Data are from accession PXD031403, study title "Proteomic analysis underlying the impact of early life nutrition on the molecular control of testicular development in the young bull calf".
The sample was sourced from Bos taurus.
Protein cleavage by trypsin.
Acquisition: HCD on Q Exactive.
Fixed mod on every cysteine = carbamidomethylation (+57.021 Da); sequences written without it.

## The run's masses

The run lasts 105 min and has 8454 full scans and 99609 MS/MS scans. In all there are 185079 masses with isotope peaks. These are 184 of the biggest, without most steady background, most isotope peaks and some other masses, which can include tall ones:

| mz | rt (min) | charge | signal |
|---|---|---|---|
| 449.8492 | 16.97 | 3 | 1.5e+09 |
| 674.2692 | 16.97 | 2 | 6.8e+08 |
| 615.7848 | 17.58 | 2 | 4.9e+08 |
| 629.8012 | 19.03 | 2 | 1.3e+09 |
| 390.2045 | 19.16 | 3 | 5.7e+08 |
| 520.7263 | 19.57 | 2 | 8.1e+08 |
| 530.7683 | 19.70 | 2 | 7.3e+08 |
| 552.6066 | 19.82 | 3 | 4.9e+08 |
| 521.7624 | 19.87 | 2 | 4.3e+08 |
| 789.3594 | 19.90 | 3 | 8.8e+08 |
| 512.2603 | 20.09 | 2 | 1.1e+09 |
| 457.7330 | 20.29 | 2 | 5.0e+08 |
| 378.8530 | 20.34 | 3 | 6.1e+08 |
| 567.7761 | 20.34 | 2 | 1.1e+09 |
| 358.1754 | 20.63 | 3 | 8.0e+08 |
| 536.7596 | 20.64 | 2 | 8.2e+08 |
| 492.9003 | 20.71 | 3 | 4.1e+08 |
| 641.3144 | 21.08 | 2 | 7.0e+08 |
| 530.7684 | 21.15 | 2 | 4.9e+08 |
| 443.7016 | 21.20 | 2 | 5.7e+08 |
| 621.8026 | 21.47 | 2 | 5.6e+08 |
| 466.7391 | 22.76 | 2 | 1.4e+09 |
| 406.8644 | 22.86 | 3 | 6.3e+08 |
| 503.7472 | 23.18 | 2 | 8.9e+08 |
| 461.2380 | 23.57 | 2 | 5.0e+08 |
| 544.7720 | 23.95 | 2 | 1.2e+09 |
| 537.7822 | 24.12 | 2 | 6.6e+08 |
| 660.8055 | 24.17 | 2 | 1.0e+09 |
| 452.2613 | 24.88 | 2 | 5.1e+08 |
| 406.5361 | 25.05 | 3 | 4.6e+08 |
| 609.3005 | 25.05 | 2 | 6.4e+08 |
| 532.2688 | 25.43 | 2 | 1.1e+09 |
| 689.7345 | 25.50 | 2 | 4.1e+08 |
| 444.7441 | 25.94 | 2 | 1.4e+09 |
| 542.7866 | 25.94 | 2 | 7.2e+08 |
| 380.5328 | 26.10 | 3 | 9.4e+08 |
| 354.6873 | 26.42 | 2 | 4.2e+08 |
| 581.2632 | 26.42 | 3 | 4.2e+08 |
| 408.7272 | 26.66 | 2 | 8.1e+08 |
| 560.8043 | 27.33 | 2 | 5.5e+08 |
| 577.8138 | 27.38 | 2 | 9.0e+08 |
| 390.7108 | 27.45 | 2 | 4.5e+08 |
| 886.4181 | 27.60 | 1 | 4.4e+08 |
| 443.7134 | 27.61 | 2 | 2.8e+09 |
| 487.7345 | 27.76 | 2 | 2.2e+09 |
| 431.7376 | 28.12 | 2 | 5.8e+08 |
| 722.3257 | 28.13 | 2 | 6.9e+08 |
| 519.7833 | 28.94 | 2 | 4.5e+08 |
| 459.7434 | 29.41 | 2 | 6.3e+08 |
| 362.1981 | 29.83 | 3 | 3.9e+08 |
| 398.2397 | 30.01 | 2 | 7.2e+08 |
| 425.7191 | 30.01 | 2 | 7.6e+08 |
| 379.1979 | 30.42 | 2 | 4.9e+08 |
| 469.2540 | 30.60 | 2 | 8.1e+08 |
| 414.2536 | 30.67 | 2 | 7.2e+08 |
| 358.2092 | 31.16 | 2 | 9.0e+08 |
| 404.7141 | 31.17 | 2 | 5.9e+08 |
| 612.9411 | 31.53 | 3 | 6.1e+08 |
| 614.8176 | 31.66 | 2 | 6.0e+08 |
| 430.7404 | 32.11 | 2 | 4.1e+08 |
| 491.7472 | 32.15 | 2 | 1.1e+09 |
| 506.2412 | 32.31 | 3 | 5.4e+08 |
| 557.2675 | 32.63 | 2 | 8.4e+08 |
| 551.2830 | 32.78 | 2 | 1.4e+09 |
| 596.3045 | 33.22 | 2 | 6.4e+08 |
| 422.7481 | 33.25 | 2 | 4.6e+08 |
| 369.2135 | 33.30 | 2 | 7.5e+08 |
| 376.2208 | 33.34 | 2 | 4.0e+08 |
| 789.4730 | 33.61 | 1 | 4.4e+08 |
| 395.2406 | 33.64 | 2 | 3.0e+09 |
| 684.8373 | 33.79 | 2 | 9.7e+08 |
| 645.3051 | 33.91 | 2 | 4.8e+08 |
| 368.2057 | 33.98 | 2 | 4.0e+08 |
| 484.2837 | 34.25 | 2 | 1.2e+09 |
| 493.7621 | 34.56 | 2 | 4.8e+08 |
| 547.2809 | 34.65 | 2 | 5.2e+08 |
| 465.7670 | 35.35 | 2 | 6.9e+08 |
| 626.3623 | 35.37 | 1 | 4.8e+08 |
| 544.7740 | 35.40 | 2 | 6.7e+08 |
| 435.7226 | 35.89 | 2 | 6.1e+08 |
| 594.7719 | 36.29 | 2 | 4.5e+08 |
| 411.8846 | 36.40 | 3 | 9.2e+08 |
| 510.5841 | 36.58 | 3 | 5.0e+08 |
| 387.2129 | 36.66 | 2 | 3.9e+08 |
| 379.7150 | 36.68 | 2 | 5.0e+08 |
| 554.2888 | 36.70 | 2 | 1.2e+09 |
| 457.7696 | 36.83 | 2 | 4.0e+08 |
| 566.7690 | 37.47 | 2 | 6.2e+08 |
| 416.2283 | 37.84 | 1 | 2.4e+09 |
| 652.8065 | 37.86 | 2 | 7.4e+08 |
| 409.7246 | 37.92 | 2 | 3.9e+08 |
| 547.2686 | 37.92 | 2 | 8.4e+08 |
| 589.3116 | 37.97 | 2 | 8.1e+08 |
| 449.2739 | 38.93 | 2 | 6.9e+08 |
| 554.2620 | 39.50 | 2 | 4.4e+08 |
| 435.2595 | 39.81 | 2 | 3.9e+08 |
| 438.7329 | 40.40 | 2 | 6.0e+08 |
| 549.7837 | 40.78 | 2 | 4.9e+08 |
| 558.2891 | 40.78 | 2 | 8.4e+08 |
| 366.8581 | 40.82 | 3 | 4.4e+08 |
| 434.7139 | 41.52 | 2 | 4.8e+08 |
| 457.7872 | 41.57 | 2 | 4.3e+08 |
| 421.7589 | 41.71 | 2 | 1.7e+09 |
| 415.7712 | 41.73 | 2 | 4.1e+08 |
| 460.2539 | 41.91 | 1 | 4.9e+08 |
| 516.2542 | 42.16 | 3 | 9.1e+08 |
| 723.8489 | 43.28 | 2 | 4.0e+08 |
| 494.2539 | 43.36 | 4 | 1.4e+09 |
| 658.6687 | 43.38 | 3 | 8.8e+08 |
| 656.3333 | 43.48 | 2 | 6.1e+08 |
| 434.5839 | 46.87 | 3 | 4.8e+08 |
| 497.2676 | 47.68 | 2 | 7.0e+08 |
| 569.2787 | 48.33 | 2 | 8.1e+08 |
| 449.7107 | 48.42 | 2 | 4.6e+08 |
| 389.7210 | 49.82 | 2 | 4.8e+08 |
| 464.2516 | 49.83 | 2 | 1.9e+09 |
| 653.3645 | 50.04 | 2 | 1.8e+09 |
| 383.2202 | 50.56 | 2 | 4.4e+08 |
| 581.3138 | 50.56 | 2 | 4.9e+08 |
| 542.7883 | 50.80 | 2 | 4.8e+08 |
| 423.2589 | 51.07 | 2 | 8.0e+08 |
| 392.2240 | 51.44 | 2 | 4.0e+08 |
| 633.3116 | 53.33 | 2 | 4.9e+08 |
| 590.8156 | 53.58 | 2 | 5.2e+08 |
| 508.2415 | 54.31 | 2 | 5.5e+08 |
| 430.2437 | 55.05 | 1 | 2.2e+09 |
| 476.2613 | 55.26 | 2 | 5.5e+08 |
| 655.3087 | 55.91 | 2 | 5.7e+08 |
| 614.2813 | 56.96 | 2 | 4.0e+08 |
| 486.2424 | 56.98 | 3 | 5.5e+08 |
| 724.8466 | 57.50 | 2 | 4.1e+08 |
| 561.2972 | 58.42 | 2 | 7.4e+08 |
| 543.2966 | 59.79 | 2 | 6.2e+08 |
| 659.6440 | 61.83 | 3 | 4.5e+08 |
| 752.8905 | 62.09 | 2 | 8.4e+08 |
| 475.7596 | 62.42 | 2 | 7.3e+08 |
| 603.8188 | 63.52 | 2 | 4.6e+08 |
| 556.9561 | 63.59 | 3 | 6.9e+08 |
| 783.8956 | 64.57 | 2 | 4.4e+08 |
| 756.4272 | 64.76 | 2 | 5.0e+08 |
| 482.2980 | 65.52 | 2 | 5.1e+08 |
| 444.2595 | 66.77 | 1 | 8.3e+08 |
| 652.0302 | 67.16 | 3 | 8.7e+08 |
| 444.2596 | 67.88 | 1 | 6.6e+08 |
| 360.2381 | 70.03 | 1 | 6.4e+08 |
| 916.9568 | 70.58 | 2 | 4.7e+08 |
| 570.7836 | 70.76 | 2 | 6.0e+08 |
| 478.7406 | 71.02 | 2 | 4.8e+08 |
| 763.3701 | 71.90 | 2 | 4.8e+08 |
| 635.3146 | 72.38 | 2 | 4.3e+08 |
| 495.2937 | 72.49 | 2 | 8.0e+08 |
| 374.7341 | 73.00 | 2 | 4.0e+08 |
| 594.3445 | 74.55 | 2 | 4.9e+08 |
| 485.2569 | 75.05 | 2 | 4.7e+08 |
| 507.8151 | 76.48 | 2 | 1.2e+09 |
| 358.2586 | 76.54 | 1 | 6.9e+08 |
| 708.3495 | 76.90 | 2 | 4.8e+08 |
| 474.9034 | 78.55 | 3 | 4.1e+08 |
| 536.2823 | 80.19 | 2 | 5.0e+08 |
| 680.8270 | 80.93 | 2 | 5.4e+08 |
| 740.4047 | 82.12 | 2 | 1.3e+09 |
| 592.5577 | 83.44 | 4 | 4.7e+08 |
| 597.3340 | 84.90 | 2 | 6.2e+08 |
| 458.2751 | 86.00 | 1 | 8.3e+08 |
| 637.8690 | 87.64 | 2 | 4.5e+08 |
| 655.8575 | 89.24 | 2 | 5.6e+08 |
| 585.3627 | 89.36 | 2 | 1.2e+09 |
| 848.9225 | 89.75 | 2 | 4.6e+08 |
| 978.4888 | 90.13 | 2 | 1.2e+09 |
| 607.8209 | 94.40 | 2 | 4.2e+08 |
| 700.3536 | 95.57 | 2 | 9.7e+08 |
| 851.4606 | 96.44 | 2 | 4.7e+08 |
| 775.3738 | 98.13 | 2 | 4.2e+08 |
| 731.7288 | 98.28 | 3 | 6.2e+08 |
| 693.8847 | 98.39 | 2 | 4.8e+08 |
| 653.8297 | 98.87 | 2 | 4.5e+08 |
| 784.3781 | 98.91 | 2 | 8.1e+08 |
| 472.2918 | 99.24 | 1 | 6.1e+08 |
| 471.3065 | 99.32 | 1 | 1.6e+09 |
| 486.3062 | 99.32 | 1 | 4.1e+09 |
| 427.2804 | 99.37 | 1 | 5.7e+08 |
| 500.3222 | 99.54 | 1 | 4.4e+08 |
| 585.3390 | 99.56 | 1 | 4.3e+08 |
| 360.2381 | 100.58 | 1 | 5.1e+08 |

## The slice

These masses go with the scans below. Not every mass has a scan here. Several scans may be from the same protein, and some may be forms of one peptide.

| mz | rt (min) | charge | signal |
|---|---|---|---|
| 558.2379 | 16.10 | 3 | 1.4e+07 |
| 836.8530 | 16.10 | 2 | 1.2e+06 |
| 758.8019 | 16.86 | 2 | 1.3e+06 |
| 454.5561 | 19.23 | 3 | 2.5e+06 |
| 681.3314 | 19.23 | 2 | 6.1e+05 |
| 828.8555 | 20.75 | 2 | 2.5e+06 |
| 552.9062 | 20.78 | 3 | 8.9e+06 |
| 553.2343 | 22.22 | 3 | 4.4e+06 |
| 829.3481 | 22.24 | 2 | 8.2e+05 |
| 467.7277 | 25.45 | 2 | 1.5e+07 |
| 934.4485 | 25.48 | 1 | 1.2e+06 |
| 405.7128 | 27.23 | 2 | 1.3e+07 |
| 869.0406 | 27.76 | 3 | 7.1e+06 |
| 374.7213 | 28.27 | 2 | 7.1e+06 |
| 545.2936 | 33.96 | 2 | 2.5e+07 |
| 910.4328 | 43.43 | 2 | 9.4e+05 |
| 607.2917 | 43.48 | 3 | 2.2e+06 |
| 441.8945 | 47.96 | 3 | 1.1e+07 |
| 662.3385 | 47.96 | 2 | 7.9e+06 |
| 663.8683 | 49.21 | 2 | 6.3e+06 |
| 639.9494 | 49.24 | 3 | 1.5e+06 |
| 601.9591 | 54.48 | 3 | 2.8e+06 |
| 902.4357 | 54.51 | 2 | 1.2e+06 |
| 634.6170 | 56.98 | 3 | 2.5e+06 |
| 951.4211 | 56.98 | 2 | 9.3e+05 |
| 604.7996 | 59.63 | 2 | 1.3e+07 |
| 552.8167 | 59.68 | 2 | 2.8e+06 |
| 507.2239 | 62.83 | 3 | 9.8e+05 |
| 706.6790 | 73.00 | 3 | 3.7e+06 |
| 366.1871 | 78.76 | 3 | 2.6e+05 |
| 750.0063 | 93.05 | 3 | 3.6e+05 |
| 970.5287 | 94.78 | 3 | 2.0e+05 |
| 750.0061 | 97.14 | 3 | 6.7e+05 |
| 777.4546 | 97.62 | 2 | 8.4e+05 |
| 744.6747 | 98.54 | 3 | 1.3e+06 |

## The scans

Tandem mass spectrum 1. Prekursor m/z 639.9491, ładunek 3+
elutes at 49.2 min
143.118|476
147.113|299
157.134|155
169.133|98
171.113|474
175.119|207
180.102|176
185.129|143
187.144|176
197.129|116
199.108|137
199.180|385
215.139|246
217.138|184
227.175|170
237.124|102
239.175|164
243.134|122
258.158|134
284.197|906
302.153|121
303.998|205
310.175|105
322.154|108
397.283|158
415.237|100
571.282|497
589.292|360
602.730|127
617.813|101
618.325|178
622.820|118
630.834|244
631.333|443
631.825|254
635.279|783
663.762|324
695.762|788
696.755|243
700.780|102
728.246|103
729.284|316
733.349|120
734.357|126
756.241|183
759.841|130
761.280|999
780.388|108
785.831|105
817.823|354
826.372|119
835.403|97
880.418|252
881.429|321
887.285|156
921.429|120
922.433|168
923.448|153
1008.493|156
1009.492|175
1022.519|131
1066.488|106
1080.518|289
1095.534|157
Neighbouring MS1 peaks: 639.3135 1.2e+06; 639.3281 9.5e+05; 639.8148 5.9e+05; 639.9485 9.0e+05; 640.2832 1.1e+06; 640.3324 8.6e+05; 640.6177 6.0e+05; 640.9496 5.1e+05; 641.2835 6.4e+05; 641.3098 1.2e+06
Peak annotations:
| m/z | ion |
|---|---|
| 175.119 | y1 +R |
| 322.154 | y2 +M(+15.99) |
| 635.279 | y5 +PSE |
| 602.730 | y10^2 |
| 695.762 | y12^2 +GE |
| 761.280 | y13^2 +M |
| 817.823 | y14^2 +I |
| 171.113 | b2 +GI |
| 284.197 | b3 +I |
| 397.283 | b4 +I |
| 258.158 | y2-CH4SO |
| 571.282 | y5-CH4SO |
| 663.762 | y12-CH4SO^2 |
| 729.284 | y13-CH4SO^2 |
| 143.118 | a2 |
| 302.153 | int. IMG |
| 415.237 | int. IIMG |
Best match: GIIIMGEDDDSHPSEM(+15.99)R 99%
From: PITH domain-containing protein 1 (PITHD1, A5PK88)

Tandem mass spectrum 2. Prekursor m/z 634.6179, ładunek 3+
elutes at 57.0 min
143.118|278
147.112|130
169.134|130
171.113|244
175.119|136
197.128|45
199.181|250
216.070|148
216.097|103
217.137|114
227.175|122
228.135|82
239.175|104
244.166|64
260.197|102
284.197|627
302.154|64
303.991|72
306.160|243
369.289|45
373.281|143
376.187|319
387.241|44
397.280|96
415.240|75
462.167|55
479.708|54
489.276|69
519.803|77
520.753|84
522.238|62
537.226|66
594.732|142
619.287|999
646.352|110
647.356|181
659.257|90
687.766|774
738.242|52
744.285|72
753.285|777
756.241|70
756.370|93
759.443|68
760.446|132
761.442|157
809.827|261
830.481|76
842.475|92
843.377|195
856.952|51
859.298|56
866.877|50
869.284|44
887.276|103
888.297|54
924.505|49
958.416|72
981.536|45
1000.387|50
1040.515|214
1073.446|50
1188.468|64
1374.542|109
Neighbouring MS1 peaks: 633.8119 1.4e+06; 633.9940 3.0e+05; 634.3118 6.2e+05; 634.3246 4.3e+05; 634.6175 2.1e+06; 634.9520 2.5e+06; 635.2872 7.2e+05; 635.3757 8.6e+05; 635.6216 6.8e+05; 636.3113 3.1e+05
Against scan 1, this peptide measures about 15.99 Da lighter. The peaks in common include scan 1's b2, b3, b4 and y1. Moved by the same mass, divided by the ion's charge: scan 1's y2 to 306.160, y5 to 619.287, y10^2 to 594.732, y12^2 to 687.766, y13^2 to 753.285.
Peak annotations:
| m/z | ion |
|---|---|
| 175.119 | y1 +R |
| 306.160 | y2 +M |
| 522.238 | y4 +SE |
| 619.287 | y5 +P |
| 843.377 | y7 +SH |
| 958.416 | y8 +D |
| 479.708 | y8^2 |
| 1073.446 | y9 +D |
| 537.226 | y9^2 |
| 1188.468 | y10 +D |
| 594.732 | y10^2 |
| 659.257 | y11^2 +E |
| 1374.542 | y12 +G |
| 687.766 | y12^2 |
| 753.285 | y13^2 +M |
| 809.827 | y14^2 +I |
| 171.113 | b2 +GI |
| 284.197 | b3 +I |
| 397.280 | b4 +I |
| 744.285 | y13-H2O^2 |
| 143.118 | a2 |
| 369.289 | a4 |
| 199.181 | int. II-CO |
| 227.175 | int. II |
| 302.154 | int. IMG |
| 415.240 | int. IIMG |
Best match: GIIIMGEDDDSHPSEMR 99%
From: PITH domain-containing protein 1 (PITHD1, A5PK88)

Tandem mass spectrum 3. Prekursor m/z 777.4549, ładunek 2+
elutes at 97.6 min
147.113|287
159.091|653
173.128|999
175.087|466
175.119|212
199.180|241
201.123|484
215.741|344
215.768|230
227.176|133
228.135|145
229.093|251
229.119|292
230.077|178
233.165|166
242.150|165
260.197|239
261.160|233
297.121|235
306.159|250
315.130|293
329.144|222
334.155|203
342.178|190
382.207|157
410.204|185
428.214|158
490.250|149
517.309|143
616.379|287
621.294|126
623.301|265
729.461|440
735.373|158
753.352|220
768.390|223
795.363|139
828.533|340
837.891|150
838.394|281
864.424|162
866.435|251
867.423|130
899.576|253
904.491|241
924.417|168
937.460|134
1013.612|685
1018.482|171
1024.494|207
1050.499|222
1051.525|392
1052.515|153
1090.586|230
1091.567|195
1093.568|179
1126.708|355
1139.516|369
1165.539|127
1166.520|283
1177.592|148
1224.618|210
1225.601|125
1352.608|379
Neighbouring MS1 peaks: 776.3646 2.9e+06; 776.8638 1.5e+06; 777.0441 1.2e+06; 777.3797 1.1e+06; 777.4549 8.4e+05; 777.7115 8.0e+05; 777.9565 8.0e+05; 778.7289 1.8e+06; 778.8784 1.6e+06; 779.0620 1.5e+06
Peak annotations:
| m/z | ion |
|---|---|
| 517.309 | y4 |
| 616.379 | y5 +V |
| 729.461 | y6 +I |
| 828.533 | y7 +V |
| 899.576 | y8 +A |
| 1013.612 | y9 +N |
| 1126.708 | y10 +L |
| 315.130 | b3 +EAN |
| 428.214 | b4 +L |
| 297.121 | b3-H2O |
| 410.204 | b4-H2O |
Best match: EANLLNAVIVQRLT 99%
From: NSFL1 cofactor p47 (NSFL1C, Q3SZC4)

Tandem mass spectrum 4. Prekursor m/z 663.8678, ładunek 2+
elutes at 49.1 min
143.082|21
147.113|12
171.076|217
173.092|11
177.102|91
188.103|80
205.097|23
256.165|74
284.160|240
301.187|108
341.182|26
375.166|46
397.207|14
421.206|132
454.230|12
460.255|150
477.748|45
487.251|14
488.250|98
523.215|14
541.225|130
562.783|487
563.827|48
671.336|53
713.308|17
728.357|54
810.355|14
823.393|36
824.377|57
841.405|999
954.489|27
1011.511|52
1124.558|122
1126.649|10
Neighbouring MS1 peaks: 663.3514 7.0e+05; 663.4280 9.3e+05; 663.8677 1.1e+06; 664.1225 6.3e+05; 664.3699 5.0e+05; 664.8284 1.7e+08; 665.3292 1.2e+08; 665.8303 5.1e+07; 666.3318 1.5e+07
Peak annotations:
| m/z | ion |
|---|---|
| 147.113 | y1 +K |
| 1126.649 | y10 |
| 563.827 | y10^2 |
| 173.092 | a2 |
Best match: AEPAVQQTLLEK 30% / other 70%
From: CD99 molecule (CD99, A0A3Q1NN33), if the peptide is right

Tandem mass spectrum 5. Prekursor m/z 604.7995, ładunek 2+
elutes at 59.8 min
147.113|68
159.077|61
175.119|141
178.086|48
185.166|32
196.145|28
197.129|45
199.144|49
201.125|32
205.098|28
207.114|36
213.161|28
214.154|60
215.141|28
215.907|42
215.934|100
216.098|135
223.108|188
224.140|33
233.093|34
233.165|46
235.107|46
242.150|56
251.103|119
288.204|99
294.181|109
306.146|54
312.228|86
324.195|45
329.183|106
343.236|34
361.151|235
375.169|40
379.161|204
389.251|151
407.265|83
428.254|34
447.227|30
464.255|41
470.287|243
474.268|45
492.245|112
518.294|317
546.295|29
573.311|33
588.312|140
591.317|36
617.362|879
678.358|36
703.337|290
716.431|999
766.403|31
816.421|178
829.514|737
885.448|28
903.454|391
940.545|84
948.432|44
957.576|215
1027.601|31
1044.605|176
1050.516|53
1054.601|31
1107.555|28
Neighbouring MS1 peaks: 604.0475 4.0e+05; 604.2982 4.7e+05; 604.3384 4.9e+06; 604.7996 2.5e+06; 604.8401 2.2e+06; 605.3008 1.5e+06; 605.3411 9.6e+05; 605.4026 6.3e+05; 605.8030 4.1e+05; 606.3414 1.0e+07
Peak annotations:
| m/z | ion |
|---|---|
| 175.119 | y1 +R |
| 288.204 | y2 +L |
| 474.268 | y4 +GE |
| 588.312 | y5 +N |
| 703.337 | y6 +D |
| 816.421 | y7 +L |
| 903.454 | y8 +S |
| 1050.516 | y9 +F |
| 159.077 | b2 +TG |
| 306.146 | b3 +F |
| 885.448 | y8-H2O |
| 375.169 | b4-H2O |
Best match: TGFSLDNGELR 99%
From: NSFL1 cofactor p47 (NSFL1C, Q3SZC4)
Probably mixed in: YSQLVVETIR, 2+, precursor 604.34. Ions: b2 251.103, b3 379.161, y3 389.251, b4 492.245, y4 518.294, b5 591.317, y5 617.362, y6 716.431, y7 829.514, y8 957.576, y9 1044.605

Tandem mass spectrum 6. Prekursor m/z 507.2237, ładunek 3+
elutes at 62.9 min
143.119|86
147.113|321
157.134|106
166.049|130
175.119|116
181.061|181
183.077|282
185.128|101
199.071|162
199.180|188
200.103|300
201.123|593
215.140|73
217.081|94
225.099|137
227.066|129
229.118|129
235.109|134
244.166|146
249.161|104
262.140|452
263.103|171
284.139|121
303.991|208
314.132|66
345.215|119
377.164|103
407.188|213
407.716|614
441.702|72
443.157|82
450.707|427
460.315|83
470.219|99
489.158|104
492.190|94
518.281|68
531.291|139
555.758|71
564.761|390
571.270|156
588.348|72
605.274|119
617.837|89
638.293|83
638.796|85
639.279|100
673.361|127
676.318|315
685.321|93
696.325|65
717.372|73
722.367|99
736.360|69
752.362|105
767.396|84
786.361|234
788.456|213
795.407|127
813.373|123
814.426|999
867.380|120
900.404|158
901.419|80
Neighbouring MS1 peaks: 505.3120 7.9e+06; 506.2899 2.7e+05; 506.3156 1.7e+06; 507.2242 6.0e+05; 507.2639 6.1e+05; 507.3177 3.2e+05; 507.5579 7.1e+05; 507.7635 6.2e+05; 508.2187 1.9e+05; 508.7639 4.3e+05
Peak annotations:
| m/z | ion |
|---|---|
| 147.113 | y1 +K |
| 262.140 | y2 +D |
| 377.164 | y3 +D |
| 492.190 | y4 +D |
| 605.274 | y5 +L |
| 676.318 | y6 +A |
| 813.373 | y7 +H |
| 407.188 | y7^2 |
| 900.404 | y8 +S |
| 450.707 | y8^2 |
| 564.761 | y10^2 +DL |
| 638.293 | y11^2 +F |
| 441.702 | y8-H2O^2 |
| 555.758 | y10-H2O^2 |
| 227.066 | b2-H2O |
| 489.158 | b4-H2O |
| 217.081 | a2 |
| 638.796 | y11^2 isotope |
Best match: EDFDLSHALDDDK 99%
From: CD99 molecule (CD99, A0A3Q1NN33)

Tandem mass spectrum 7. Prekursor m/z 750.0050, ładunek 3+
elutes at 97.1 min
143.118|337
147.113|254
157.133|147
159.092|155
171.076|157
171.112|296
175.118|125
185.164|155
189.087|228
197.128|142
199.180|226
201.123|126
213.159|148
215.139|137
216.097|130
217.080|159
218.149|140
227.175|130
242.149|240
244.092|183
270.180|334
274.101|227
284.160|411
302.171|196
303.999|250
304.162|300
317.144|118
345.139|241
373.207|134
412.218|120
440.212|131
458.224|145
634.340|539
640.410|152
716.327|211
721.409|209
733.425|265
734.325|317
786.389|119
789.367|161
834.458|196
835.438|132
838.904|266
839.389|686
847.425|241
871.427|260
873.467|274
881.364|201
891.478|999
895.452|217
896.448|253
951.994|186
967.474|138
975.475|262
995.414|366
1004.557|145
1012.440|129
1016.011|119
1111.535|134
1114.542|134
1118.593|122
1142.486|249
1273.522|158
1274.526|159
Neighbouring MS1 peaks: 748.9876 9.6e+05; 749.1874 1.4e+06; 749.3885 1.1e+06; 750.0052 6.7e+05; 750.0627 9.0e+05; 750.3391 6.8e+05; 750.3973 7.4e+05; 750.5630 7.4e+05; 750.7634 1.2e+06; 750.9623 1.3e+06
Peak annotations:
| m/z | ion |
|---|---|
| 147.113 | y1 +K |
| 881.364 | y7 |
| 995.414 | y8 +N |
| 1142.486 | y9 +F |
| 1273.522 | y10 +M |
| 317.144 | b5^2 |
| 734.325 | b6 +T |
| 847.425 | b7 +L |
| 975.475 | b8 +Q |
| 716.327 | b6-H2O |
| 1274.526 | y10 isotope |
Best match: KM(+15.99)EDLTLQMFNMEDDMLK 90%
From: IKBKB interacting protein (IKBIP, A0AAA9RXF3)
Probably mixed in: TDGALLVNAMFFKPHWDER, 3+, precursor 749.71. Ions: y1 175.118, b2 217.080, b3 274.101, y2 304.162, b4 345.139, b5 458.224, y7 967.474, y8 1114.542

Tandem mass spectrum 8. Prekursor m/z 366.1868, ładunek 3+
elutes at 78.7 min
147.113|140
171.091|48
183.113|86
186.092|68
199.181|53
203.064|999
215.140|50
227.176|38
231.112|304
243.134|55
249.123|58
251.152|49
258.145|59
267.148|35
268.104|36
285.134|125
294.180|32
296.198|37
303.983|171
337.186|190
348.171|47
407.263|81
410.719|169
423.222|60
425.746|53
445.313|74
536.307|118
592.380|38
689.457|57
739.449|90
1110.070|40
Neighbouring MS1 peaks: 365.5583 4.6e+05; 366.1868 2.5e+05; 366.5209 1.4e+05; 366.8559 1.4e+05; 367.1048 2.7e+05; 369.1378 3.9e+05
Peak annotations:
| m/z | ion |
|---|---|
| 147.113 | y1 +K |
| 423.222 | y3 +FE |
| 536.307 | y4 +L |
| 337.186 | y5^2 +H |
| 410.719 | y6^2 +F |
| 258.145 | y2-H2O |
| 249.123 | a2 |
Best match: EFFHLFEK 99%
From: GTP-binding protein 10 (GTPBP10, Q3MHG6)

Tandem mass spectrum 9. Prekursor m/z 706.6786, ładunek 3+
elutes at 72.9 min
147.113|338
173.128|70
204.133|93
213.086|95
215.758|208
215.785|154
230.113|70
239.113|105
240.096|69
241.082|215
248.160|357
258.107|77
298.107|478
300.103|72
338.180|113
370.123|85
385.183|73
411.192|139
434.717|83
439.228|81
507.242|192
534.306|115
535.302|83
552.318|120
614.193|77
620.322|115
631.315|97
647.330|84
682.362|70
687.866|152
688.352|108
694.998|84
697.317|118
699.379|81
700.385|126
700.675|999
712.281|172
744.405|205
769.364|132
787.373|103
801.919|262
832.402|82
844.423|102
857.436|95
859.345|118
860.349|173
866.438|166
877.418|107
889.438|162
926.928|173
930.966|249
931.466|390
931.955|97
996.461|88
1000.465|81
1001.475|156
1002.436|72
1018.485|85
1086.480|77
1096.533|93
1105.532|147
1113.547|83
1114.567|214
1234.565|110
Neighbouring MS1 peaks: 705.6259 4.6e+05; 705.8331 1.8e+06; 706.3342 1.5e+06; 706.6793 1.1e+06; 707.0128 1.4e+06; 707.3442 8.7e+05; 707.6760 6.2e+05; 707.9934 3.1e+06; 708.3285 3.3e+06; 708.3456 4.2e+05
Peak annotations:
| m/z | ion |
|---|---|
| 147.113 | y1 +K |
| 248.160 | y2 +T |
| 507.242 | y5 +GSD |
| 620.322 | y6 +L |
| 877.418 | y8 +EQ |
| 1105.532 | y10 +VE |
| 631.315 | y11^2 +R |
| 687.866 | y12^2 +L |
| 744.405 | y13^2 +L |
| 801.919 | y14^2 +D |
| 866.438 | y15^2 +E |
| 930.966 | y16^2 +E |
| 258.107 | b2 +QE |
| 857.436 | y15-H2O^2 |
| 240.096 | b2-H2O |
| 241.082 | b2-NH3 |
| 370.123 | b3-NH3 |
| 614.193 | b5-NH3 |
| 996.461 | b8-NH3 |
| 926.928 | b16-H2O^2 |
| 230.113 | a2 |
| 700.675 | precursor-H2O^3 |
| 931.466 | y16^2 isotope |
Best match: QEEEDLLRVEEQLGSDTK 99%
From: IKBKB interacting protein (IKBIP, A0AAA9RXF3)

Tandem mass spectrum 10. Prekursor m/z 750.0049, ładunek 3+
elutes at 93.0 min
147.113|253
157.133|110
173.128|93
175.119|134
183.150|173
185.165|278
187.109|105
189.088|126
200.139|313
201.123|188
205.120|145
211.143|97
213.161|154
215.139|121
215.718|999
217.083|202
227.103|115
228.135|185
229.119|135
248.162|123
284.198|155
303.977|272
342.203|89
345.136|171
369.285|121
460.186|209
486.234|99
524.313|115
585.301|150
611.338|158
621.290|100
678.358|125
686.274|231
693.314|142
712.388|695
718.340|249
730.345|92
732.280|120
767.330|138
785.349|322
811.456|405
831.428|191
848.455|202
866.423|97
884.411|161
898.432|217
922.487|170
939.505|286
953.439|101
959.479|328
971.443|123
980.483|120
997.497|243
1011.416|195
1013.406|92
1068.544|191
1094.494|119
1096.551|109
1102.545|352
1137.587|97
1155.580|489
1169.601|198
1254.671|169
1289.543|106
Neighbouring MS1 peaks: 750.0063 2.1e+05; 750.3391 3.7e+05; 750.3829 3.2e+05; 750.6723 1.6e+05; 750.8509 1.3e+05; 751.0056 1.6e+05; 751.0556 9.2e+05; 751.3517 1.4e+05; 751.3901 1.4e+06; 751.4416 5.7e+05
Peak annotations:
| m/z | ion |
|---|---|
| 147.113 | y1 +K |
| 621.290 | y5 |
| 1011.416 | y8 +NM(+15.99)E |
| 1289.543 | y10 +MF |
| 718.340 | b6 |
| 831.428 | b7 +L |
| 959.479 | b8 +Q |
Best match: KMEDLTLQMFNM(+15.99)EDDMLK 85% / other 15%
From: IKBKB interacting protein (IKBIP, A0AAA9RXF3)

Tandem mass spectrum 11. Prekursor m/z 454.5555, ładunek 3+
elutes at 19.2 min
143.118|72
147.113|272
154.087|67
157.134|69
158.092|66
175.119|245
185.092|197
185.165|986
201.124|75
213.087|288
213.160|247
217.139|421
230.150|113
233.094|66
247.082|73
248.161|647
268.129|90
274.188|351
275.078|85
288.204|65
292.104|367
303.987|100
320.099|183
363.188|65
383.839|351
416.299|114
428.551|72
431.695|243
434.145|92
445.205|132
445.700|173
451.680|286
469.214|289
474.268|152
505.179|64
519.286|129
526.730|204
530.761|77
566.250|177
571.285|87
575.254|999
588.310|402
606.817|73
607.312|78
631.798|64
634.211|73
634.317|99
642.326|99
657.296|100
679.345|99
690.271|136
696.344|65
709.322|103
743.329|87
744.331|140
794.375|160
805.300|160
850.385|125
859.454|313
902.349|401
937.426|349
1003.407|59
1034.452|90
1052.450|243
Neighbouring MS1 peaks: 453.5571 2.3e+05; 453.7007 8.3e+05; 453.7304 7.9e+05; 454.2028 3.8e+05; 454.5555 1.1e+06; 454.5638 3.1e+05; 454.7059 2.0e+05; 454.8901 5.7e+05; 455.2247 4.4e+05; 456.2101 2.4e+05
Peak annotations:
| m/z | ion |
|---|---|
| 147.113 | y1 +K |
| 248.161 | y2 +T |
| 363.188 | y3 +D |
| 519.286 | y4 +R |
| 634.317 | y5 +D |
| 850.385 | y7 +SE |
| 937.426 | y8 +S |
| 469.214 | y8^2 |
| 1052.450 | y9 +D |
| 526.730 | y9^2 |
| 575.254 | y10^2 +P |
| 383.839 | y10^3 |
| 631.798 | y11^2 +L |
| 213.160 | b2 +VL |
| 230.150 | y2-H2O |
| 566.250 | y10-H2O^2 |
| 185.165 | a2 |
| 185.092 | int. PD-CO |
| 213.087 | int. PD |
Best match: VLPDSSEDRDTK 99%
From: Striatin (STRN, A0A3Q1MGW7)

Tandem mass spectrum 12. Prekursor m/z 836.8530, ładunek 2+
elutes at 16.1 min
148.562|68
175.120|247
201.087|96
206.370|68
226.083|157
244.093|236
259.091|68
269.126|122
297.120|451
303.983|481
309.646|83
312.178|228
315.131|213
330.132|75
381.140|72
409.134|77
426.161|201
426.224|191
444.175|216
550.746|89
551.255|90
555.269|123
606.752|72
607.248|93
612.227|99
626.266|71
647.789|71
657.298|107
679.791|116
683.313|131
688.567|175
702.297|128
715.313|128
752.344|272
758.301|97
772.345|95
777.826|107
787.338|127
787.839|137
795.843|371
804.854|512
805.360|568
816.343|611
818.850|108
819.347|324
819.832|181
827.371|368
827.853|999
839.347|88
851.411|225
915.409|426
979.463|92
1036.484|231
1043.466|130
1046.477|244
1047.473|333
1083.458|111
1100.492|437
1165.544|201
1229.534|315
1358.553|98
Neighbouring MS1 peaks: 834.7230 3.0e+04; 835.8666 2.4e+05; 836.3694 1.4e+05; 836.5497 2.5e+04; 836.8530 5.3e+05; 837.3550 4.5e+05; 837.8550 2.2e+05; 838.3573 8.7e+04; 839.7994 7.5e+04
Peak annotations:
| m/z | ion |
|---|---|
| 175.120 | y1 +R |
| 312.178 | y2 +H |
| 426.224 | y3 +N |
| 555.269 | y4 +E |
| 702.297 | y5 +M(+15.99) |
| 816.343 | y6 +N |
| 915.409 | y7 +V |
| 1043.466 | y8 +Q |
| 1100.492 | y9 +G |
| 550.746 | y9^2 |
| 1229.534 | y10 +E |
| 679.791 | y11^2 +E |
| 715.313 | y12^2 +A |
| 772.345 | y13^2 +N |
| 244.093 | b2 +EN |
| 315.131 | b3 +A |
| 444.175 | b4 +E |
| 758.301 | b7 +EGQ |
| 752.344 | y6-CH4SO |
| 851.411 | y7-CH4SO |
| 1083.458 | y9-NH3 |
| 1165.544 | y10-CH4SO |
| 606.752 | y10-NH3^2 |
| 683.313 | y12-CH4SO^2 |
| 226.083 | b2-H2O |
| 297.120 | b3-H2O |
| 426.161 | b4-H2O |
| 612.227 | b6-H2O |
| 839.347 | b8-H2O |
| 804.854 | precursor-CH4SO^2 |
| 827.853 | precursor-H2O^2 |
| 201.087 | int. AE |
| 259.091 | int. EE |
| 330.132 | int. AEE |
| 805.360 | precursor-CH4SO^2 isotope |
Best match: ENAEEGQVNM(+15.99)ENHR 99%
From: CD99 molecule (CD99, A0A3Q1NN33)

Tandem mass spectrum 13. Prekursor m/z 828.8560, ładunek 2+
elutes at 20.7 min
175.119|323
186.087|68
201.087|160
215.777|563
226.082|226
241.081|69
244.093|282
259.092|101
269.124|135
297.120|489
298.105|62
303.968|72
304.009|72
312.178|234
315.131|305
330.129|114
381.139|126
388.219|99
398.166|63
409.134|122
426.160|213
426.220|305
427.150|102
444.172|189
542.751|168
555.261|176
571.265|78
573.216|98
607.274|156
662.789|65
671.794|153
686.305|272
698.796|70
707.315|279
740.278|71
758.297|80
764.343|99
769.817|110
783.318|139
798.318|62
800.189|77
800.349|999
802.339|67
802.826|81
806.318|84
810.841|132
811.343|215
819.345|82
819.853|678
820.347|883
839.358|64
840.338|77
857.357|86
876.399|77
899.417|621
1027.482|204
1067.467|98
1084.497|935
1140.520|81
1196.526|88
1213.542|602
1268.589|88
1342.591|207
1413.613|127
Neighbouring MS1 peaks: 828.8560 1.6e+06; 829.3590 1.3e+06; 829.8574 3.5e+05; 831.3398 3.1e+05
Relative to scan 12, the neutral mass is about 15.99 Da lighter. The peaks in common include scan 12's b2, b3, b4, b7, y1, y2, y3 and y4. Moved by the same mass: that scan's y5 to 686.305, y6 to 800.349, y7 to 899.417, y8 to 1027.482, y9 to 1084.497.
Peak annotations:
| m/z | ion |
|---|---|
| 175.119 | y1 +R |
| 312.178 | y2 +H |
| 426.220 | y3 +N |
| 555.261 | y4 +E |
| 686.305 | y5 +M |
| 800.349 | y6 +N |
| 899.417 | y7 +V |
| 1027.482 | y8 +Q |
| 1084.497 | y9 +G |
| 542.751 | y9^2 |
| 1213.542 | y10 +E |
| 607.274 | y10^2 |
| 1342.591 | y11 +E |
| 671.794 | y11^2 |
| 1413.613 | y12 +A |
| 707.315 | y12^2 |
| 764.343 | y13^2 +N |
| 244.093 | b2 +EN |
| 315.131 | b3 +A |
| 444.172 | b4 +E |
| 573.216 | b5 +E |
| 758.297 | b7 +GQ |
| 857.357 | b8 +V |
| 783.318 | y6-NH3 |
| 1067.467 | y9-NH3 |
| 662.789 | y11-H2O^2 |
| 698.796 | y12-NH3^2 |
| 226.082 | b2-H2O |
| 297.120 | b3-H2O |
| 298.105 | b3-NH3 |
| 426.160 | b4-H2O |
| 427.150 | b4-NH3 |
| 740.278 | b7-H2O |
| 839.358 | b8-H2O |
| 840.338 | b8-NH3 |
| 819.853 | precursor-H2O^2 |
| 820.347 | precursor-NH3^2 |
| 186.087 | int. NA |
| 201.087 | int. AE |
| 241.081 | int. EE-H2O |
| 259.092 | int. EE |
| 330.129 | int. AEE |
Best match: ENAEEGQVNMENHR 99%
From: CD99 molecule (CD99, A0A3Q1NN33)

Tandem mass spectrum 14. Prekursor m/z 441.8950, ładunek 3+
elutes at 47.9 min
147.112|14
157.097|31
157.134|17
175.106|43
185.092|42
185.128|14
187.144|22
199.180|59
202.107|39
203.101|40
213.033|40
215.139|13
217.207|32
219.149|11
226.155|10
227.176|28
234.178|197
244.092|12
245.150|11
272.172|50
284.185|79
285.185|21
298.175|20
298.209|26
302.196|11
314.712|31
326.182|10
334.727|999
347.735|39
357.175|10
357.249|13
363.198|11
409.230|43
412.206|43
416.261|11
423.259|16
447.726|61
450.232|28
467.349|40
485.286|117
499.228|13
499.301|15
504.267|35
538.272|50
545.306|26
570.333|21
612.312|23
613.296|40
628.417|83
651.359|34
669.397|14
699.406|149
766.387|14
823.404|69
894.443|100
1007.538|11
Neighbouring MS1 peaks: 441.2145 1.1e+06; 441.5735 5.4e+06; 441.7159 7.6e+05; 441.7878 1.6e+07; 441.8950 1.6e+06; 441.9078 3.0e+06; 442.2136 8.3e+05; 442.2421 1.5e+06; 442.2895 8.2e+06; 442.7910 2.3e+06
Peak annotations:
| m/z | ion |
|---|---|
| 363.198 | y3 +STR |
| 450.232 | y4 +S |
| 613.296 | y5 +Y |
| 499.228 | b4 |
| 612.312 | b5 +I |
Best match: VHDFIVYSSTR 90%
From: IKBKB interacting protein (IKBIP, A0AAA9RXF3)
Probably mixed in: TTLLAGDIEHPR, 3+, precursor 441.57. Ions: b2 203.101, y2 272.172, y3 409.230, y4 538.272, y5 651.359, y6 766.387, y7 823.404, y8 894.443

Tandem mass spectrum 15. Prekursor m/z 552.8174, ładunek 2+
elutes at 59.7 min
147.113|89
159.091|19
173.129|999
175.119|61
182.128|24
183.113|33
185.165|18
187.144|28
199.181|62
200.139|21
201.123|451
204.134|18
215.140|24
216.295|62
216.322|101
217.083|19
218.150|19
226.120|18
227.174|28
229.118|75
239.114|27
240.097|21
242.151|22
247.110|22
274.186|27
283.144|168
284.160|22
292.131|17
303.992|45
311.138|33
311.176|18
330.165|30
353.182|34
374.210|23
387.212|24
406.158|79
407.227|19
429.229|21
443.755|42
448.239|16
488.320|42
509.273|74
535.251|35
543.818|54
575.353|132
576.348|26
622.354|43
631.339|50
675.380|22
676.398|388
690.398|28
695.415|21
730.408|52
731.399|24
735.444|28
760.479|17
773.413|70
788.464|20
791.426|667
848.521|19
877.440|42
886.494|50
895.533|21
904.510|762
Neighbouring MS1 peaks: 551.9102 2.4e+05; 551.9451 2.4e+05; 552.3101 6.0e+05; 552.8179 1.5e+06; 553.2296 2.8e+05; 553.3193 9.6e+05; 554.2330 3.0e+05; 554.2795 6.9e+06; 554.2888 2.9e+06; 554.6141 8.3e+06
Peak annotations:
| m/z | ion |
|---|---|
| 175.119 | y1 +R |
| 274.186 | y2 +V |
| 488.320 | y4 +TI |
| 575.353 | y5 +S |
| 676.398 | y6 +T |
| 791.426 | y7 +D |
| 904.510 | y8 +I |
| 201.123 | b2 +SI |
| 429.229 | b4 +ID |
| 773.413 | y7-H2O |
| 387.212 | y7-H2O^2 |
| 886.494 | y8-H2O |
| 443.755 | y8-H2O^2 |
| 183.113 | b2-H2O |
| 173.129 | a2 |
| 187.144 | int. TI-CO |
| 199.181 | int. II-CO |
| 215.140 | int. TI |
| 217.083 | int. DT |
| 227.174 | int. II |
| 229.118 | int. ID |
| 330.165 | int. IDT |
Best match: SIIDTSTIVR 99%
From: Striatin (STRN, A0A3Q1MGW7)

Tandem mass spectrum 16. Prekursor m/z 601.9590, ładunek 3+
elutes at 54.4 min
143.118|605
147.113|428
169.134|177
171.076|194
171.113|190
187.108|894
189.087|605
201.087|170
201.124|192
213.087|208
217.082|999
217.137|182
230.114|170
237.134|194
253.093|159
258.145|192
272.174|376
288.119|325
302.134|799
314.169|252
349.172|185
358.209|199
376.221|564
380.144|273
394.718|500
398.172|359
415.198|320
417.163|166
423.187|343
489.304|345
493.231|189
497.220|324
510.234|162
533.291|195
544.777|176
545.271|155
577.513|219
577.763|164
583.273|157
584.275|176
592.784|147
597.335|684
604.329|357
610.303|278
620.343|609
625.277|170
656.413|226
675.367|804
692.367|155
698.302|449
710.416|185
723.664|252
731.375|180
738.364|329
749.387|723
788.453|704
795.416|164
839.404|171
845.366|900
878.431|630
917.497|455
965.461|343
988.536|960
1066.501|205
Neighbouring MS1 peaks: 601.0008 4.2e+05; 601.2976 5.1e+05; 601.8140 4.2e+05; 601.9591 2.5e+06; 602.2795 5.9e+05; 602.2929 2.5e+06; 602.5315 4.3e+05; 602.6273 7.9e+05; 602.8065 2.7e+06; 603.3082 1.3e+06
Peak annotations:
| m/z | ion |
|---|---|
| 147.113 | y1 +K |
| 376.221 | y3 +TQ |
| 489.304 | y4 +L |
| 620.343 | y5 +M |
| 749.387 | y6 +E |
| 878.431 | y7 +E |
| 965.461 | y8 +S |
| 1066.501 | y9 +T |
| 497.220 | b4 |
| 610.303 | b5 +I |
| 738.364 | b6 +Q |
| 839.404 | b7 +T |
| 258.145 | y2-NH3 |
| 358.209 | y3-H2O |
| 731.375 | y6-H2O |
| 217.137 | a2 |
Best match: IMHDIQTSEEMLTQK 99%
From: IKBKB interacting protein (IKBIP, A0AAA9RXF3)
Probably mixed in: SEAELAAALSDK, 2+, precursor 602.81. Ions: b2 217.082, b3 288.119, y3 349.172, b4 417.163, y5 533.291, y6 604.329, y7 675.367, y8 788.453, y9 917.497, y10 988.536

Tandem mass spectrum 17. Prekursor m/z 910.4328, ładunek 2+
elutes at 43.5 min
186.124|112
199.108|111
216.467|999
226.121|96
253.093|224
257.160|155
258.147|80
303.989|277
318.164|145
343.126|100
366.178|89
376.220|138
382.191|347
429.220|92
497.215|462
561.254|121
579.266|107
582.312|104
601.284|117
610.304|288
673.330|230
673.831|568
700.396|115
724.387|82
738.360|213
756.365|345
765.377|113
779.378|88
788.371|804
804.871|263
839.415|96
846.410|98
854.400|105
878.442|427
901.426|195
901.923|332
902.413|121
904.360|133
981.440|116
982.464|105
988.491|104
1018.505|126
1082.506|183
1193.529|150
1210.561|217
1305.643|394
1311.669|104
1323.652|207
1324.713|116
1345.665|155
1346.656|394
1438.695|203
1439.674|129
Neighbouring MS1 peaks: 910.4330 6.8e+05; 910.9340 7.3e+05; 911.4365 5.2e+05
Compared with scan 16, the neutral mass is about 16.00 Da heavier. Shared peaks include scan 16's b4, b5, b6, b7 and y3. Moved by the same mass: scan 16's y6 to 765.377, y9 to 1082.506.
Peak annotations:
| m/z | ion |
|---|---|
| 376.220 | y3 +TQK |
| 765.377 | y6 +EM(+15.99)L |
| 1082.506 | y9 +TSE |
| 1210.561 | y10 +Q |
| 1323.652 | y11 +I |
| 1438.695 | y12 +D |
| 788.371 | y13^2 +H |
| 382.191 | b3 +IMH |
| 497.215 | b4 +D |
| 610.304 | b5 +I |
| 738.360 | b6 +Q |
| 839.415 | b7 +T |
| 257.160 | y2-H2O |
| 258.147 | y2-NH3 |
| 1018.505 | y9-CH4SO |
| 1193.529 | y10-NH3 |
| 1305.643 | y11-H2O |
| 779.378 | y13-H2O^2 |
| 582.312 | a5 |
| 901.426 | precursor-H2O^2 |
| 901.923 | precursor-NH3^2 |
| 253.093 | int. HD |
| 366.178 | int. HDI |
Best match: IMHDIQTSEEM(+15.99)LTQK 99%
From: IKBKB interacting protein (IKBIP, A0AAA9RXF3)

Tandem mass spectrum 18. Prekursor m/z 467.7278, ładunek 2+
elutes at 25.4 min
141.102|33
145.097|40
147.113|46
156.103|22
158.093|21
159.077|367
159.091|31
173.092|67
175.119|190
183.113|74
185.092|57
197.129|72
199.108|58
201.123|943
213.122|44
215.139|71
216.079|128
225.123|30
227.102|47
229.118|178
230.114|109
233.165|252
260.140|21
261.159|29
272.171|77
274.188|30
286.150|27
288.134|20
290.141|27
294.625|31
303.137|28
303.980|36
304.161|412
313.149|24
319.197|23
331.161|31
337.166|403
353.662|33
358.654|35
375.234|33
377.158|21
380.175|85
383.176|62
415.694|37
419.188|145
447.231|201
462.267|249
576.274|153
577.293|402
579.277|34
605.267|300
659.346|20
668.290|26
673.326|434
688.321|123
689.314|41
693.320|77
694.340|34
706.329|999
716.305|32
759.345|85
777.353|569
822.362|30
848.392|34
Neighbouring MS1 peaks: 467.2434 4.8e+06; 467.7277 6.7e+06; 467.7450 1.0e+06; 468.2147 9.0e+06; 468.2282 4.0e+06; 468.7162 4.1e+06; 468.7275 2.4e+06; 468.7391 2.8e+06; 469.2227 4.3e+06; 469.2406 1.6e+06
Peak annotations:
| m/z | ion |
|---|---|
| 175.119 | y1 +R |
| 274.188 | y2 +V |
| 375.234 | y3 +T |
| 462.267 | y4 +S |
| 577.293 | y5 +D |
| 706.329 | y6 +E |
| 229.118 | b2 +DL |
| 158.093 | y1-NH3 |
| 688.321 | y6-H2O |
| 689.314 | y6-NH3 |
| 201.123 | a2 |
Best match: DLEDSTVR 99%
From: IKBKB interacting protein (IKBIP, A0AAA9RXF3)
Probably mixed in: SAATWDER, 2+, precursor 468.21. Ions: b2 159.077, b3 230.114, y2 304.161, b4 331.161, y3 419.188, y4 605.267, y6 777.353, y7 848.392

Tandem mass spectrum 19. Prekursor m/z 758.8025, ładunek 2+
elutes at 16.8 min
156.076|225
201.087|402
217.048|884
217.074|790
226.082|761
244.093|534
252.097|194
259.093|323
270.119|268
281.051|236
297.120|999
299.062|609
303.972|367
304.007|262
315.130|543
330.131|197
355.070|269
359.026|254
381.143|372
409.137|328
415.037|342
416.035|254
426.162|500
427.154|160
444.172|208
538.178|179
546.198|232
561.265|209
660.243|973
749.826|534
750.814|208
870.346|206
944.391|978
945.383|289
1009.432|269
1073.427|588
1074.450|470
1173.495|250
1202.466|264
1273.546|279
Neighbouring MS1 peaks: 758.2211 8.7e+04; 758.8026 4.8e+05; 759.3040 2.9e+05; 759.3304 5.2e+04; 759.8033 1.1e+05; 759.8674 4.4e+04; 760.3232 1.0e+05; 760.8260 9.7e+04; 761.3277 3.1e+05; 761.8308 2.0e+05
Relative to scan 12, this peptide measures about 156.10 Da lighter. Recurring here: scan 12's b2, b3 and b4. Shifted by that mass: scan 12's y2 to 156.076 (y1 here), y3 to 270.119 (y2 here), y5 to 546.198 (y4 here), y6 to 660.243 (y5 here), y9 to 944.391 (y8 here).
Peak annotations:
| m/z | ion |
|---|---|
| 156.076 | y1 +H |
| 270.119 | y2 +N |
| 546.198 | y4 +M(+15.99)E |
| 660.243 | y5 +N |
| 944.391 | y8 +GQV |
| 1073.427 | y9 +E |
| 1202.466 | y10 +E |
| 244.093 | b2 +EN |
| 315.130 | b3 +A |
| 444.172 | b4 +E |
| 870.346 | y7-NH3 |
| 1009.432 | y9-CH4SO |
| 226.082 | b2-H2O |
| 297.120 | b3-H2O |
| 426.162 | b4-H2O |
| 201.087 | int. AE |
| 259.093 | int. EE |
| 330.131 | int. AEE |
Best match: ENAEEGQVNM(+15.99)ENH 99%
From: CD99 molecule (CD99, A0A3Q1NN33)

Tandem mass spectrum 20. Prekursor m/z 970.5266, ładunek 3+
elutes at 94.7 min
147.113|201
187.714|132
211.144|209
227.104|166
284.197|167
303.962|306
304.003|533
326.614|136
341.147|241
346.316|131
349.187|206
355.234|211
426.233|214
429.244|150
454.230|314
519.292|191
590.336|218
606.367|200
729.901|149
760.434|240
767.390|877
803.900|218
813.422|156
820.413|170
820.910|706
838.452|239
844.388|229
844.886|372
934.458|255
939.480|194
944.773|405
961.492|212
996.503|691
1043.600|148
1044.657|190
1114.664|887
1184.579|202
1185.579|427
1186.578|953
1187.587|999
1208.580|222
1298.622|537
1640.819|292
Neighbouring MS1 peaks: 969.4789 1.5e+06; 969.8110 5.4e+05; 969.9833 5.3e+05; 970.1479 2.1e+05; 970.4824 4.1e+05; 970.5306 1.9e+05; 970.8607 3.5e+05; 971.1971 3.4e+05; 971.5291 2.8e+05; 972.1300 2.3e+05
Peak annotations:
| m/z | ion |
|---|---|
| 147.113 | y1 +K |
| 767.390 | y7 |
| 939.480 | y9 +TA |
| 996.503 | y10 +G |
| 1184.579 | y12 +ST |
| 1298.622 | y13 +N |
| 284.197 | b3 +LGL |
| 355.234 | b4 +A |
| 606.367 | b7 +PPG |
| 1114.664 | b13 |
| 820.413 | y8-H2O |
| 349.187 | int. PPGP |
| 519.292 | int. PPGPAV |
Best match: LGLAPPGPAVAVAPLSSINSTGTAPTTYSAK 90%
From: Vesicle-associated membrane protein-associated protein A (VAPA, A0A3Q1LUP8)

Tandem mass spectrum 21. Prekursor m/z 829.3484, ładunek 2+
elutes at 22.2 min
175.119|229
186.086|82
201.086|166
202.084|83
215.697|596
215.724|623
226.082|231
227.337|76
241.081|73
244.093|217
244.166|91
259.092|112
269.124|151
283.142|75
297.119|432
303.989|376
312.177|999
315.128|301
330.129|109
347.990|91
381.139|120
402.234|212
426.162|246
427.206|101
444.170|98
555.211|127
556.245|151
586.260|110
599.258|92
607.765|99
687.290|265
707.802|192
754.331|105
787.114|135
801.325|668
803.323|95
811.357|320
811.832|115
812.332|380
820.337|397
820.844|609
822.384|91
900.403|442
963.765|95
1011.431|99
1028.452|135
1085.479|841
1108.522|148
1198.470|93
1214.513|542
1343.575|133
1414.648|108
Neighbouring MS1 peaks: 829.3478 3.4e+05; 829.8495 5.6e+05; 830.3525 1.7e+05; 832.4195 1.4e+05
Against scan 13, the neutral mass is about 0.98 Da heavier. Shared peaks include scan 13's b2, b3, b4, y1 and y2. Shifted by that mass: that scan's y3 to 427.206, y4 to 556.245, y5 to 687.290, y6 to 801.325, y7 to 900.403.
Peak annotations:
| m/z | ion |
|---|---|
| 175.119 | y1 +R |
| 312.177 | y2 +H |
| 427.206 | y3 +N(+0.98) |
| 556.245 | y4 +E |
| 687.290 | y5 +M |
| 801.325 | y6 +N |
| 900.403 | y7 +V |
| 1028.452 | y8 +Q |
| 1085.479 | y9 +G |
| 1214.513 | y10 +E |
| 607.765 | y10^2 |
| 1343.575 | y11 +E |
| 707.802 | y12^2 +A |
| 244.093 | b2 +EN |
| 315.128 | b3 +A |
| 444.170 | b4 +E |
| 1011.431 | y8-NH3 |
| 599.258 | y10-NH3^2 |
| 226.082 | b2-H2O |
| 297.119 | b3-H2O |
| 426.162 | b4-H2O |
| 555.211 | b5-H2O |
| 820.337 | precursor-H2O^2 |
| 820.844 | precursor-NH3^2 |
| 186.086 | int. NA |
| 201.086 | int. AE |
| 241.081 | int. EE-H2O |
| 259.092 | int. EE |
| 330.129 | int. AEE |
Best match: ENAEEGQVNMEN(+0.98)HR 99%
From: CD99 molecule (CD99, A0A3Q1NN33)

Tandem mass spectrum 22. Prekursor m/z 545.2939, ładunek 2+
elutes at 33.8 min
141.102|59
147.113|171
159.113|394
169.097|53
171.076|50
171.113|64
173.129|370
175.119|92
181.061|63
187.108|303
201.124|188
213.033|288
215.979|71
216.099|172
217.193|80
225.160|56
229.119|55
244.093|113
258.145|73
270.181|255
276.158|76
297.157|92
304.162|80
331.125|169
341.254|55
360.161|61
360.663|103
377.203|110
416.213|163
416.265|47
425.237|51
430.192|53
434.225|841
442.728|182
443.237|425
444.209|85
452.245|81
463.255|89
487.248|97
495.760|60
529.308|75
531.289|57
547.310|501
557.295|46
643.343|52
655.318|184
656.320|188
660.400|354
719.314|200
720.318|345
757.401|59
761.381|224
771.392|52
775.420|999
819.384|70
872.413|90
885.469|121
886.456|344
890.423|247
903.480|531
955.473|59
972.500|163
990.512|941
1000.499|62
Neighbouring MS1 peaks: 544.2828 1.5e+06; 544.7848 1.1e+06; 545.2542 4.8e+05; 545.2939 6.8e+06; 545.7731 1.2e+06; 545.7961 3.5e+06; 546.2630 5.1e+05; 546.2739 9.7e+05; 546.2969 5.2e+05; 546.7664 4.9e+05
Peak annotations:
| m/z | ion |
|---|---|
| 147.113 | y1 +K |
| 276.158 | y2 +E |
| 377.203 | y3 +T |
| 434.225 | y4 +G |
| 547.310 | y5 +I |
| 660.400 | y6 +L |
| 775.420 | y7 +D |
| 903.480 | y8 +Q |
| 452.245 | y8^2 |
| 990.512 | y9 +S |
| 495.760 | y9^2 |
| 187.108 | b2 +VS |
| 430.192 | b4 +QD |
| 258.145 | y2-H2O |
| 416.213 | y4-H2O |
| 885.469 | y8-H2O |
| 886.456 | y8-NH3 |
| 443.237 | y8-H2O^2 |
| 972.500 | y9-H2O |
| 487.248 | y9-NH3^2 |
| 169.097 | b2-H2O |
| 297.157 | b3-H2O |
| 159.113 | a2 |
| 171.113 | int. IG |
| 201.124 | int. DL-CO |
| 216.099 | int. SQ |
| 229.119 | int. DL |
| 244.093 | int. QD |
| 331.125 | int. SQD |
| 444.209 | int. SQDL |
Best match: VSQDLIGTEK 99%
From: IKBKB interacting protein (IKBIP, A0AAA9RXF3)

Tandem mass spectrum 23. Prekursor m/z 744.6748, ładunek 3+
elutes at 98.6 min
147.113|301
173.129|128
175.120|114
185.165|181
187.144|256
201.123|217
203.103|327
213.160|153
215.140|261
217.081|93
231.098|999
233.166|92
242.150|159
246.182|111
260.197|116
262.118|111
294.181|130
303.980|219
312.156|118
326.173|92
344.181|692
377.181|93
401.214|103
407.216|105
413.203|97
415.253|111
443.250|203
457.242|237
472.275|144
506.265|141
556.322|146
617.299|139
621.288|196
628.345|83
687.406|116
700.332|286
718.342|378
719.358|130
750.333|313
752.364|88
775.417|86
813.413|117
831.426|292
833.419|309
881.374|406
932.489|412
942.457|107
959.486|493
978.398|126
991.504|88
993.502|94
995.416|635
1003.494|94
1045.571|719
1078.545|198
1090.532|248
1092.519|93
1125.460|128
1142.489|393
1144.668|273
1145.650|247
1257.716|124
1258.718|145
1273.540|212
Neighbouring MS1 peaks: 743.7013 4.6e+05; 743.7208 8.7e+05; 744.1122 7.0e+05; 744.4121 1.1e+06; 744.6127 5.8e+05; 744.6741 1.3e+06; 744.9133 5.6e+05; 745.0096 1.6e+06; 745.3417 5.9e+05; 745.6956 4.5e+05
Relative to scan 10, the neutral mass is about 15.99 Da lighter. Recurring here: that scan's b6, b7, b8, y1 and y5. Shifted by that mass: scan 10's y8 to 995.416, y10 to 1273.540.
Peak annotations:
| m/z | ion |
|---|---|
| 147.113 | y1 +K |
| 260.197 | y2 +L |
| 506.265 | y4 +DM |
| 621.288 | y5 +D |
| 750.333 | y6 +E |
| 881.374 | y7 +M |
| 995.416 | y8 +N |
| 1142.489 | y9 +F |
| 1273.540 | y10 +M |
| 617.299 | b5 |
| 718.342 | b6 +T |
| 831.426 | b7 +L |
| 959.486 | b8 +Q |
| 1090.532 | b9 +M |
| 978.398 | y8-NH3 |
| 1125.460 | y9-NH3 |
| 700.332 | b6-H2O |
| 813.413 | b7-H2O |
| 407.216 | b7-H2O^2 |
| 942.457 | b8-NH3 |
Best match: KMEDLTLQMFNMEDDMLK 99%
From: IKBKB interacting protein (IKBIP, A0AAA9RXF3)
Probably mixed in: TELVLVNYVYFK, 2+, precursor 744.41. Ions: b2 231.098, y2 294.181, b3 344.181, b4 443.250, y3 457.242, y6 833.419, y7 932.489, y8 1045.571, y10 1257.716

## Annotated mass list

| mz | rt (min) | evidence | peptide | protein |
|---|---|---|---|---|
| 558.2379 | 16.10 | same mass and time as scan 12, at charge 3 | ENAEEGQVNM(+15.99)ENHR | CD99 |
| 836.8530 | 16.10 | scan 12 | ENAEEGQVNM(+15.99)ENHR | CD99 |
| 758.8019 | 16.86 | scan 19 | ENAEEGQVNM(+15.99)ENH | CD99 |
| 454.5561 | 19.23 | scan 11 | VLPDSSEDRDTK | STRN |
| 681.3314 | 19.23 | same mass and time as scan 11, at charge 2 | VLPDSSEDRDTK | STRN |
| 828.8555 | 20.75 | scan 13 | ENAEEGQVNMENHR | CD99 |
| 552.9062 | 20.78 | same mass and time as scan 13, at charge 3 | ENAEEGQVNMENHR | CD99 |
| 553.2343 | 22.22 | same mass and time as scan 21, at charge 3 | ENAEEGQVNMEN(+0.98)HR | CD99 |
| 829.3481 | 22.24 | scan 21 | ENAEEGQVNMEN(+0.98)HR | CD99 |
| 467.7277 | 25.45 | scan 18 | DLEDSTVR | IKBIP |
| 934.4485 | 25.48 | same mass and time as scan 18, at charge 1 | DLEDSTVR | IKBIP |
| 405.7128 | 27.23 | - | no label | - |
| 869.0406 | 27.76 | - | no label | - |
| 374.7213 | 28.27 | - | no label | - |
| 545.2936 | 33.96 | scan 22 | VSQDLIGTEK | IKBIP |
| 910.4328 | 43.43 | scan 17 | IMHDIQTSEEM(+15.99)LTQK | IKBIP |
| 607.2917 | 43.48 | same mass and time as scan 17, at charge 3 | IMHDIQTSEEM(+15.99)LTQK | IKBIP |
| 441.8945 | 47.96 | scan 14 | VHDFIVYSSTR | IKBIP |
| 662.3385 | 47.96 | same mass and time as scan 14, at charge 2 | VHDFIVYSSTR | IKBIP |
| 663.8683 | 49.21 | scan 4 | AEPAVQQTLLEK (only a guess) | CD99, if the peptide is right |
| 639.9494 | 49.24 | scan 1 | GIIIMGEDDDSHPSEM(+15.99)R | PITHD1 |
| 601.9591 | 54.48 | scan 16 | IMHDIQTSEEMLTQK | IKBIP |
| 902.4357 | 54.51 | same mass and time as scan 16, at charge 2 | IMHDIQTSEEMLTQK | IKBIP |
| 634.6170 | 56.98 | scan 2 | GIIIMGEDDDSHPSEMR | PITHD1 |
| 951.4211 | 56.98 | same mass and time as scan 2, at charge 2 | GIIIMGEDDDSHPSEMR | PITHD1 |
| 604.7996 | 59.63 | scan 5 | TGFSLDNGELR | NSFL1C |
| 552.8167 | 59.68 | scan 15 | SIIDTSTIVR | STRN |
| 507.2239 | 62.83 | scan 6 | EDFDLSHALDDDK | CD99 |
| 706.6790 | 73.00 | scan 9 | QEEEDLLRVEEQLGSDTK | IKBIP |
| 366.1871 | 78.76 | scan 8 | EFFHLFEK | GTPBP10 |
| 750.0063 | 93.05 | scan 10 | KMEDLTLQMFNM(+15.99)EDDMLK | IKBIP |
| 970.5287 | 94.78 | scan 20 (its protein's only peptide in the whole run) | LGLAPPGPAVAVAPLSSINSTGTAPTTYSAK | VAPA (rests on one peptide) |
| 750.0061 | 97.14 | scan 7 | KM(+15.99)EDLTLQMFNMEDDMLK | IKBIP |
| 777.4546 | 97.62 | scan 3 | EANLLNAVIVQRLT | NSFL1C |
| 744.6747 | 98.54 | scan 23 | KMEDLTLQMFNMEDDMLK | IKBIP |

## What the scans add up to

- Scans 3 and 5: 2 peptides of NSFL1 cofactor p47 (NSFL1C, Q3SZC4). These scans cover residues 189-199 and 357-370 of its 370 residues.
- Scans 6, 12, 13, 19 and 21: 3 peptides of CD99 molecule (CD99, A0A3Q1NN33). These scans cover residues 23-35 and 159-172 of its 186 residues. Scan 4 may belong here too.
- Scans 7, 9, 10, 14, 16, 17, 18, 22 and 23: 6 peptides of IKBKB interacting protein (IKBIP, A0AAA9RXF3). These scans cover residues 148-162, 222-229, 237-254, 304-331 and 366-376 of its 395 residues.
- Scans 11 and 15: 2 peptides of Striatin (STRN, A0A3Q1MGW7). These scans cover residues 259-268 and 271-282 of its 809 residues.